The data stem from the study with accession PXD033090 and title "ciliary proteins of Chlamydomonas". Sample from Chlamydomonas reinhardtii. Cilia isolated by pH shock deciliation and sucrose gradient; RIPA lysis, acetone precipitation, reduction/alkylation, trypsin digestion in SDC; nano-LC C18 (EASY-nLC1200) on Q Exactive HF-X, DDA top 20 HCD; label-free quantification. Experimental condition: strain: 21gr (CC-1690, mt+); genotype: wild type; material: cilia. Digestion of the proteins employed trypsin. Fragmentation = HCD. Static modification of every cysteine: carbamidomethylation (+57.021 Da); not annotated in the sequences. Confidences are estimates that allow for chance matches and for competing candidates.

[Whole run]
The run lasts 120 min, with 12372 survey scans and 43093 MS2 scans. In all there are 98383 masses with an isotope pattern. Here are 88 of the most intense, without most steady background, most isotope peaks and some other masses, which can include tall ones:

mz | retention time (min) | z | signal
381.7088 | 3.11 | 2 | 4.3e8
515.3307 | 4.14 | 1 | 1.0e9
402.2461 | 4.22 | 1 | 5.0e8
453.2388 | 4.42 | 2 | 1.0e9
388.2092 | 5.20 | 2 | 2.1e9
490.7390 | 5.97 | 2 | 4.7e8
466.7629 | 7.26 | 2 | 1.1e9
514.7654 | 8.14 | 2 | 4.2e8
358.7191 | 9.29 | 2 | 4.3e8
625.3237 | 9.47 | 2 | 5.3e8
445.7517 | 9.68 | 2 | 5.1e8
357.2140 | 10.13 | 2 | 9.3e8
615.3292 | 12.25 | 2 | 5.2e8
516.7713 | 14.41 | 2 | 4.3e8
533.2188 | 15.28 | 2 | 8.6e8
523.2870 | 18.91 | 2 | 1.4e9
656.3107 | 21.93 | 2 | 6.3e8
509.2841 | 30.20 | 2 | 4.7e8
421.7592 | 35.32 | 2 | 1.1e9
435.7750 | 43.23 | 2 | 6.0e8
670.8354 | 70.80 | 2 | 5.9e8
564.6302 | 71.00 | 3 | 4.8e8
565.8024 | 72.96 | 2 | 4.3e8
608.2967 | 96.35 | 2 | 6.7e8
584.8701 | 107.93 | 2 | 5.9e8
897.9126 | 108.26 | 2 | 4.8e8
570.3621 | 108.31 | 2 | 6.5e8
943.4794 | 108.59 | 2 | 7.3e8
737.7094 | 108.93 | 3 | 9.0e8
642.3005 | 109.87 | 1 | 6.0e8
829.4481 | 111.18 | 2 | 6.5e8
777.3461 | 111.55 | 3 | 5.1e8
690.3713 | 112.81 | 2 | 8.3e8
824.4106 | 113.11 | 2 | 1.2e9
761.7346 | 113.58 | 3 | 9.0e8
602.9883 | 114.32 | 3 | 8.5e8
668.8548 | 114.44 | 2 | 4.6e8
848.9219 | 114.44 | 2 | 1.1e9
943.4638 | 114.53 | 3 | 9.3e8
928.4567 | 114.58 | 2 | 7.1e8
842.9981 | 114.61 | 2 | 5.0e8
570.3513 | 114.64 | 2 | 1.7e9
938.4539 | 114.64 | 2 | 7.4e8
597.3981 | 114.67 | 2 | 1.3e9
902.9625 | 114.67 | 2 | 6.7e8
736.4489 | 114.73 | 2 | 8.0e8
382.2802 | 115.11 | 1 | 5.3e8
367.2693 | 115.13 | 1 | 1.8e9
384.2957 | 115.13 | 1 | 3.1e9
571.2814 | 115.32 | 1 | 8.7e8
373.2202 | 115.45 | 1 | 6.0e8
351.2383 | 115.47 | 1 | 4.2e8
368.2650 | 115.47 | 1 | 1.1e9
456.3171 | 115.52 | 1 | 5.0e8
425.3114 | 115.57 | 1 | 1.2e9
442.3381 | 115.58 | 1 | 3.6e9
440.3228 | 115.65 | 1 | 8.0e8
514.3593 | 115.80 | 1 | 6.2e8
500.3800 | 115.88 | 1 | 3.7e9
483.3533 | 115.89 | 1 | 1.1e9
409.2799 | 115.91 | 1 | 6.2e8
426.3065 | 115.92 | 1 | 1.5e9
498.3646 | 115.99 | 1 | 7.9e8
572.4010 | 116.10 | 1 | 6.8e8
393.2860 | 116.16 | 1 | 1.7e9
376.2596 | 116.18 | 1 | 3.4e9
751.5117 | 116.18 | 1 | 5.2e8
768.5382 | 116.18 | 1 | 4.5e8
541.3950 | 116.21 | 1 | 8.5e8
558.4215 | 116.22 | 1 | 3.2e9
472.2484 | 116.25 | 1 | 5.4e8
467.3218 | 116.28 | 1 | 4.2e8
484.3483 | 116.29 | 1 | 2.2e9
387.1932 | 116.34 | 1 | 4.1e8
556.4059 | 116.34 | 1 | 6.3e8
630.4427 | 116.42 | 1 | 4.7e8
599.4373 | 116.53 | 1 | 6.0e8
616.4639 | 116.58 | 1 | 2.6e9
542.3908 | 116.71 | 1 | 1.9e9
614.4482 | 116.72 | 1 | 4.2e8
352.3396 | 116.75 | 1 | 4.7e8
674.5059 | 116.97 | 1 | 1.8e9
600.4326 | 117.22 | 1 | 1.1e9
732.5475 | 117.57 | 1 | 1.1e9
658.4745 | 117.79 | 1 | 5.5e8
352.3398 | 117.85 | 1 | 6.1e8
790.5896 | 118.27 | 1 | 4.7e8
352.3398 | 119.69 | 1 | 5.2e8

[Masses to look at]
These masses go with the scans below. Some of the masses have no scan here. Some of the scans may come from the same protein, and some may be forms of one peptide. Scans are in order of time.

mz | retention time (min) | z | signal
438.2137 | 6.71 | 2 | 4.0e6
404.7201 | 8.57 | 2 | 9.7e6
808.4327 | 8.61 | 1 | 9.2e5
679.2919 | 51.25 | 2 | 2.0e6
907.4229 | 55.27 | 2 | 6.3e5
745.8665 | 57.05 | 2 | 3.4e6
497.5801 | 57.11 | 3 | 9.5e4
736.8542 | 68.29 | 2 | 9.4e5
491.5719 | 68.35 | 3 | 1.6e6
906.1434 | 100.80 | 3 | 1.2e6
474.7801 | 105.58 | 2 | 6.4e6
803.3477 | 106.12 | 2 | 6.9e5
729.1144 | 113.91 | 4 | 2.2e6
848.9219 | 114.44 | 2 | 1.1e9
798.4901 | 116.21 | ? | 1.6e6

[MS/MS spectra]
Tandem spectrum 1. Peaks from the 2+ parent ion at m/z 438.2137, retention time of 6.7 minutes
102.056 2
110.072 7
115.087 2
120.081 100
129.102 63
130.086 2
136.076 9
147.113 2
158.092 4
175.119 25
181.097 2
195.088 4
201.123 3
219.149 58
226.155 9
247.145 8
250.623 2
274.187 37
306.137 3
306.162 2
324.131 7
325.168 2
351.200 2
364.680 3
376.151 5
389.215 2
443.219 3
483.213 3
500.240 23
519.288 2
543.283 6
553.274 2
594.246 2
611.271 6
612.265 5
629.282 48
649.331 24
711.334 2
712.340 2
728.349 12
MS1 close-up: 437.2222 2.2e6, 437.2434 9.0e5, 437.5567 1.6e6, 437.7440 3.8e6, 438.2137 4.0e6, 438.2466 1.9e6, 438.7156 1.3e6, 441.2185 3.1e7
ID: FVEGHMR
Assignment confidence: 0.99
Lower-ranked matches: none found
Annotated peaks: 175.119 [y1] | 306.162 [y2] | 443.219 [y3] | 500.240 [y4] | 250.623 [y4(2+)] | 629.282 [y5] | 728.349 [y6] | 364.680 [y6(2+)] | 247.145 [b2] | 158.092 [y1-NH3] | 483.213 [y4-NH3] | 611.271 [y5-H2O] | 612.265 [y5-NH3] | 306.137 [y5-H2O(2+)] | 711.334 [y6-NH3] | 219.149 [a2] | 195.088 [int. GH] | 324.131 [int. EGH] | 102.056 [immonium E] | 110.072 [immonium H] | 120.081 [immonium F]

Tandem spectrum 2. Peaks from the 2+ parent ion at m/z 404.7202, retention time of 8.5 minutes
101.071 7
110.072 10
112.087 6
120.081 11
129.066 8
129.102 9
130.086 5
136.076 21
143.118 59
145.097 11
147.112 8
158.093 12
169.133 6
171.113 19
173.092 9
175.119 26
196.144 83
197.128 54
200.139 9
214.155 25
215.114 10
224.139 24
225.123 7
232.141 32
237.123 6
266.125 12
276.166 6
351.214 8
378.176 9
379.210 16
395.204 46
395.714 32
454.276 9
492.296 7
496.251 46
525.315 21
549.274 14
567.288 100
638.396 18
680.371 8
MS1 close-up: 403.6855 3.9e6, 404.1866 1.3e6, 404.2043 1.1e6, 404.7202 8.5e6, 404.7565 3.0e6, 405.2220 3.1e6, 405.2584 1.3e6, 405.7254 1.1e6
ID: QLATYGR
Assignment confidence: 0.99
Lower-ranked matches: none found
Annotated peaks: 175.119 [y1] | 232.141 [y2] | 395.204 [y3] | 496.251 [y4] | 567.288 [y5] | 680.371 [y6] | 158.093 [y1-NH3] | 215.114 [y2-NH3] | 378.176 [y3-NH3] | 549.274 [y5-H2O] | 224.139 [b2-H2O] | 225.123 [b2-NH3] | 101.071 [a1] | 214.155 [a2] | 395.714 [parent-H2O(2+)] | 145.097 [int. AT-CO] | 173.092 [int. AT] | 112.087 [immonium R-NH3] | 136.076 [immonium Y]

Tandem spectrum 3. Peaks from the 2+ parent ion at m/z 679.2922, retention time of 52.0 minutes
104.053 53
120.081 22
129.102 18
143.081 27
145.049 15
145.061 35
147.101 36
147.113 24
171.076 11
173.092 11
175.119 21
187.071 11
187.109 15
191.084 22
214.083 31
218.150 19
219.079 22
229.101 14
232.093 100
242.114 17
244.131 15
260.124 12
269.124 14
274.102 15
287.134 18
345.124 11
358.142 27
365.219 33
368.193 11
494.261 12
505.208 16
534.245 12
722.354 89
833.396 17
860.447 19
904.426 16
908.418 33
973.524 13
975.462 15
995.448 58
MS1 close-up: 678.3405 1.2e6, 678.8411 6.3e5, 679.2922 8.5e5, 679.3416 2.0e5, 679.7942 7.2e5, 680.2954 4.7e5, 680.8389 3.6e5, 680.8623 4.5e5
ID: SGSMSGEPMEFAK
Assignment confidence: 0.99
Lower-ranked matches: none found
Annotated peaks: 147.113 [y1] | 218.150 [y2] | 365.219 [y3] | 494.261 [y4] | 722.354 [y6] | 908.418 [y8] | 995.448 [y9] | 145.061 [b2] | 232.093 [b3] | 129.102 [y1-H2O] | 214.083 [b3-H2O] | 345.124 [b4-H2O] | 187.071 [int. GE] | 191.084 [int. SM-CO] | 219.079 [int. SM] | 229.101 [int. PM] | 274.102 [int. SGE] | 358.142 [int. EPM] | 505.208 [int. PMEF] | 104.053 [immonium M] | 120.081 [immonium F]

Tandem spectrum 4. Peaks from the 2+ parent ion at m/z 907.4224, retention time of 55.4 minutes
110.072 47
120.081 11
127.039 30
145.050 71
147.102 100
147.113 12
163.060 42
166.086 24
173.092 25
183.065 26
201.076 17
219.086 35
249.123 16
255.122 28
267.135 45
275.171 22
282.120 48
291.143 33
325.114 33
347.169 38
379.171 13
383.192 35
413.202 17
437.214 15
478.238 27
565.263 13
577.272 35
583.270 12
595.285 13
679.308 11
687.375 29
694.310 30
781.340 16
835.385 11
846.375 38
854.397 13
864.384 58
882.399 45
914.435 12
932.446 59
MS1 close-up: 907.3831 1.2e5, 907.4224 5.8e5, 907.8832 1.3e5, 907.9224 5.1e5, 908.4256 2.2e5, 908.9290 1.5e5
ID: SGHPVTDSTPPGGGAGTATF
Assignment confidence: 0.90
Lower-ranked matches: none found
Annotated peaks: 166.086 [y1] | 267.135 [y2] | 835.385 [y10] | 932.446 [y11] | 282.120 [b3] | 379.171 [b4] | 478.238 [b5] | 694.310 [b7] | 781.340 [b8] | 882.399 [b9] | 249.123 [y2-H2O] | 914.435 [y11-H2O] | 864.384 [b9-H2O] | 679.308 [b16-H2O(2+)] | 854.397 [a9] | 383.192 [int. STPP] | 413.202 [int. PVTD] | 437.214 [int. PPGGGA] | 110.072 [immonium H] | 120.081 [immonium F]

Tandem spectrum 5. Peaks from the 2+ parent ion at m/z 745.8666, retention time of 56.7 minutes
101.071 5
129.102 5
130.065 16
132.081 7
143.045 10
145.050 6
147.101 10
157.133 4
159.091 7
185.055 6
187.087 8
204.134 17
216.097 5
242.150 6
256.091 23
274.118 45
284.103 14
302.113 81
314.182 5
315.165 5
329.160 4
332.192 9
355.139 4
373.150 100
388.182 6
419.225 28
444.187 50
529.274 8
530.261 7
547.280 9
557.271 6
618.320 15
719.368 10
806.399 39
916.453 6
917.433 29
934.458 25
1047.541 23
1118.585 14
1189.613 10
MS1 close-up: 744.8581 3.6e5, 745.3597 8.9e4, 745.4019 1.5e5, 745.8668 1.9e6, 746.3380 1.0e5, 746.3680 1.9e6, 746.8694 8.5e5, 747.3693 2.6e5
ID: DWAAIQSTAQSQGK
Assignment confidence: 0.99
Lower-ranked matches: none found
Annotated peaks: 204.134 [y2] | 332.192 [y3] | 419.225 [y4] | 547.280 [y5] | 618.320 [y6] | 719.368 [y7] | 806.399 [y8] | 934.458 [y9] | 1047.541 [y10] | 1118.585 [y11] | 1189.613 [y12] | 302.113 [b2] | 373.150 [b3] | 444.187 [b4] | 557.271 [b5] | 129.102 [y1-H2O] | 314.182 [y3-H2O] | 315.165 [y3-NH3] | 529.274 [y5-H2O] | 530.261 [y5-NH3] | 916.453 [y9-H2O] | 917.433 [y9-NH3] | 284.103 [b2-H2O] | 355.139 [b3-H2O] | 274.118 [a2] | 216.097 [int. QS] | 242.150 [int. IQ] | 329.160 [int. WAA] | 388.182 [int. QSTA] | 101.071 [immonium Q] | 159.091 [immonium W]

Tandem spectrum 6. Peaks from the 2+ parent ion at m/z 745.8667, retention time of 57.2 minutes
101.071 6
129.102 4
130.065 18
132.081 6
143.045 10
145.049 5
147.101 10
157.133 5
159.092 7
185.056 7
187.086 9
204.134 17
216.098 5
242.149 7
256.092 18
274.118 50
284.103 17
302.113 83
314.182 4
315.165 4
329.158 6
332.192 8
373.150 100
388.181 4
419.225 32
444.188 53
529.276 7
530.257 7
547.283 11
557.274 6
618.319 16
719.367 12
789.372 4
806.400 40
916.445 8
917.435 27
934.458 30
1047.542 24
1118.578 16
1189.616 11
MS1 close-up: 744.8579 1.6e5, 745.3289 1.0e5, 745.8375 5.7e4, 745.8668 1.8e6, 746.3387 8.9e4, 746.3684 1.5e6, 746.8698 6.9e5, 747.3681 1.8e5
Same precursor as scan 5. Recurring here: scan 5's y5, y6, y7, y8, y9, y10, y11 and y12.
ID: DWAAIQSTAQSQGK
Assignment confidence: 0.99
Lower-ranked matches: none found
Annotated peaks: 204.134 [y2] | 332.192 [y3] | 419.225 [y4] | 547.283 [y5] | 618.319 [y6] | 719.367 [y7] | 806.400 [y8] | 934.458 [y9] | 1047.542 [y10] | 1118.578 [y11] | 1189.616 [y12] | 302.113 [b2] | 373.150 [b3] | 444.188 [b4] | 557.274 [b5] | 129.102 [y1-H2O] | 314.182 [y3-H2O] | 315.165 [y3-NH3] | 529.276 [y5-H2O] | 530.257 [y5-NH3] | 789.372 [y8-NH3] | 916.445 [y9-H2O] | 917.435 [y9-NH3] | 284.103 [b2-H2O] | 274.118 [a2] | 216.098 [int. QS] | 242.149 [int. IQ] | 329.158 [int. WAA] | 388.181 [int. QSTA] | 101.071 [immonium Q] | 159.092 [immonium W]

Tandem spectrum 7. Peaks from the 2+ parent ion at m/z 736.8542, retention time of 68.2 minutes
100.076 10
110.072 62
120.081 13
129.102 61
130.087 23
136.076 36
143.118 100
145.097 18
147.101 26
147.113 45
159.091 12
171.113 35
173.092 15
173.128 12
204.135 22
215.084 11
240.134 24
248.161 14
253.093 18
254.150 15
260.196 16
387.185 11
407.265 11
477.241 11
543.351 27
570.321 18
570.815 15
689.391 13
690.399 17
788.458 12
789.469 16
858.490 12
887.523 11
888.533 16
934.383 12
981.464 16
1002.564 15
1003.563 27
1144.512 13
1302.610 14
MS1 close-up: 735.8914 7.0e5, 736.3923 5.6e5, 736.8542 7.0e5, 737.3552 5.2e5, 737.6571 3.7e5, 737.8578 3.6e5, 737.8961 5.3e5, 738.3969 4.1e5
ID: GIGTYCNHYFLK
Assignment confidence: 0.99
Lower-ranked matches: none found
Annotated peaks: 147.113 [y1] | 260.196 [y2] | 407.265 [y3] | 570.321 [y4] | 981.464 [y7] | 1144.512 [y8] | 1302.610 [y10] | 171.113 [b2] | 129.102 [y1-H2O] | 130.087 [y1-NH3] | 143.118 [a2] | 110.072 [immonium H] | 120.081 [immonium F] | 136.076 [immonium Y]

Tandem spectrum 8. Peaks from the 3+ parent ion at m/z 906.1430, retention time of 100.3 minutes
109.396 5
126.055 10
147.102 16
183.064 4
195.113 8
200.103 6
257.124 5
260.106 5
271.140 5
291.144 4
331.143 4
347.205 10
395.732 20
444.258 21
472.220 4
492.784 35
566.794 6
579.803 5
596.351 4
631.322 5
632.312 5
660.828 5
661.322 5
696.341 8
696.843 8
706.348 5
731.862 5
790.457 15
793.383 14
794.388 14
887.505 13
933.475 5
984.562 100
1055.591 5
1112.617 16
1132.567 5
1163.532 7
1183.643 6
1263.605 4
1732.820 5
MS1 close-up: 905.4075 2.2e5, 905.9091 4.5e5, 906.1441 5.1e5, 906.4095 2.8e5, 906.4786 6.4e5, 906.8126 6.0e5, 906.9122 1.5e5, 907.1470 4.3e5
ID: GLLQHQQQQAMGAAAAGAPPPPPAGVPR
Assignment confidence: 0.99
Lower-ranked matches: none found
Annotated peaks: 596.351 [y6] | 347.205 [y7(2+)] | 790.457 [y8] | 395.732 [y8(2+)] | 887.505 [y9] | 444.258 [y9(2+)] | 984.562 [y10] | 492.784 [y10(2+)] | 1055.591 [y11] | 1112.617 [y12] | 1183.643 [y13] | 933.475 [b8] | 1132.567 [b10] | 566.794 [b10(2+)] | 1263.605 [b11] | 632.312 [b11(2+)] | 660.828 [b12(2+)] | 696.341 [b13(2+)] | 731.862 [b14(2+)] | 794.388 [b16-NH3(2+)] | 195.113 [int. PP] | 200.103 [int. QA] | 257.124 [int. QQ] | 260.106 [int. AMG] | 271.140 [int. GAAA] | 331.143 [int. QAM] | 696.843 [b13(2+) 13C]

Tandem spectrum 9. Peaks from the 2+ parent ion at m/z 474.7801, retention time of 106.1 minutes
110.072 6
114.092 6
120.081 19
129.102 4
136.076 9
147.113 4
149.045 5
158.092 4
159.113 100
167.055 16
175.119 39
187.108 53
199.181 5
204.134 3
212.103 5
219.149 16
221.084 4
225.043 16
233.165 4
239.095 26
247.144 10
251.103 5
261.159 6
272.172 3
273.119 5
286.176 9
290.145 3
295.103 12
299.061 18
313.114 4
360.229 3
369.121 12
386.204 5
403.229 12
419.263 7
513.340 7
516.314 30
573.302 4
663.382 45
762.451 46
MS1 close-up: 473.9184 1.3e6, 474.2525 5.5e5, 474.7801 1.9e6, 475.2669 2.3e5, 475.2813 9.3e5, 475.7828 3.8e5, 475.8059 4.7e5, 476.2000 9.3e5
ID: SVVFLLDR
Assignment confidence: 0.99
Lower-ranked matches: none found
Annotated peaks: 175.119 [y1] | 290.145 [y2] | 403.229 [y3] | 516.314 [y4] | 663.382 [y5] | 762.451 [y6] | 187.108 [b2] | 286.176 [b3] | 158.092 [y1-NH3] | 273.119 [y2-NH3] | 386.204 [y3-NH3] | 159.113 [a2] | 219.149 [int. VF-CO] | 233.165 [int. FL-CO] | 247.144 [int. VF] | 261.159 [int. FL] | 360.229 [int. VFL] | 120.081 [immonium F]

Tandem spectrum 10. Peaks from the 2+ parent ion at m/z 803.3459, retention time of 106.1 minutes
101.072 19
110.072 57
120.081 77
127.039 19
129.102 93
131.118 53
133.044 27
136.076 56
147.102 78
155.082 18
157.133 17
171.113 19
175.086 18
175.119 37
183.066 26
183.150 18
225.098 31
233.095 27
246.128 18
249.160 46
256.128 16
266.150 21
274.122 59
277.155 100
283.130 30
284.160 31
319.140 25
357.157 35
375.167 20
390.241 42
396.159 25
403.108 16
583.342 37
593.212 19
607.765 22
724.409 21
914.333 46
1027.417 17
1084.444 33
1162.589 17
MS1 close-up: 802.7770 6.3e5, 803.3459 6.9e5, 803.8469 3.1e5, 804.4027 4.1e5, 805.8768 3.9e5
ID: ICTFGIGTYCNHY
Assignment confidence: 0.99
Lower-ranked matches: none found
Annotated peaks: 319.140 [y2] | 593.212 [y4] | 914.333 [y7] | 1027.417 [y8] | 1084.444 [y9] | 274.122 [b2] | 375.167 [b3] | 357.157 [b3-H2O] | 246.128 [a2] | 110.072 [immonium H] | 120.081 [immonium F] | 133.044 [immonium C(cam)] | 136.076 [immonium Y]

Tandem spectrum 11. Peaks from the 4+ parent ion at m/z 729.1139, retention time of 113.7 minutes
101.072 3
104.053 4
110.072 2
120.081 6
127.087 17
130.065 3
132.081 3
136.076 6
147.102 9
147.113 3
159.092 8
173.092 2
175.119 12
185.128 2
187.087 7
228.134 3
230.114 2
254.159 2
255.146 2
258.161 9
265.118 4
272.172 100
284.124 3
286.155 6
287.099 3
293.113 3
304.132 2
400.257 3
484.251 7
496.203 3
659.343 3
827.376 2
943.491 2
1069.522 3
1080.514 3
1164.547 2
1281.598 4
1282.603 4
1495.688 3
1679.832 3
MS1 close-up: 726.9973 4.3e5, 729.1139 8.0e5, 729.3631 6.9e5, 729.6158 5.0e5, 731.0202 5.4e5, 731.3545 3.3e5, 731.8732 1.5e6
ID: VWGNDMFLALNVSNPRPPHPADPDPR at M+1
Assignment confidence: 0.60
Lower-ranked matches: none found
Annotated peaks: 175.119 [y1] | 272.172 [y2] | 484.251 [y4] | 286.155 [b2] | 254.159 [y2-H2O] | 255.146 [y2-NH3] | 1080.514 [y10-H2O] | 258.161 [a2] | 185.128 [int. LA] | 228.134 [int. LN] | 284.124 [int. PAD] | 287.099 [int. GND] | 496.203 [int. PADPD] | 104.053 [immonium M] | 110.072 [immonium H] | 120.081 [immonium F] | 159.092 [immonium W]

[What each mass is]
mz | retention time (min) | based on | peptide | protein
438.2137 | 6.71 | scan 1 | FVEGHMR | VWFA domain-containing protein (A0A2K3DGS4)
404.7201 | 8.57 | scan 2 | QLATYGR | VWFA domain-containing protein (A0A2K3DGS4)
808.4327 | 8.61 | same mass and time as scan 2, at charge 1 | QLATYGR | VWFA domain-containing protein (A0A2K3DGS4)
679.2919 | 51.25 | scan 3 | SGSMSGEPMEFAK | VWFA domain-containing protein (A0A2K3DGS4)
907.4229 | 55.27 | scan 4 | SGHPVTDSTPPGGGAGTATF | VWFA domain-containing protein (A0A2K3DGS4)
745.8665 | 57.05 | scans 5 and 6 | DWAAIQSTAQSQGK | VWFA domain-containing protein (A0A2K3DGS4)
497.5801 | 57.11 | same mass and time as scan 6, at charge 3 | DWAAIQSTAQSQGK | VWFA domain-containing protein (A0A2K3DGS4)
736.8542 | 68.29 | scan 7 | GIGTYCNHYFLK | VWFA domain-containing protein (A0A2K3DGS4)
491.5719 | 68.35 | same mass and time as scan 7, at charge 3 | GIGTYCNHYFLK | VWFA domain-containing protein (A0A2K3DGS4)
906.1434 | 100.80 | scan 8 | GLLQHQQQQAMGAAAAGAPPPPPAGVPR | VWFA domain-containing protein (A0A2K3DGS4)
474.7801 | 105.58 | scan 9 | SVVFLLDR | VWFA domain-containing protein (A0A2K3DGS4)
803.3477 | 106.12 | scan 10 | ICTFGIGTYCNHY | VWFA domain-containing protein (A0A2K3DGS4)
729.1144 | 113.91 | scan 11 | VWGNDMFLALNVSNPRPPHPADPDPR at M+1 (uncertain) | VWFA domain-containing protein (A0A2K3DGS4), if the peptide is right
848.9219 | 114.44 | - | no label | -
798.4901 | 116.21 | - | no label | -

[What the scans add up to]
- Scans 1, 2, 3, 4, 5, 6, 7, 8, 9 and 10: 9 peptides of VWFA domain-containing protein (CHLRE_08g364300v5, A0A2K3DGS4). These scans cover residues 241-260, 325-345, 454-511 and 664-677 of its 770 residues. Scan 11 may belong here too.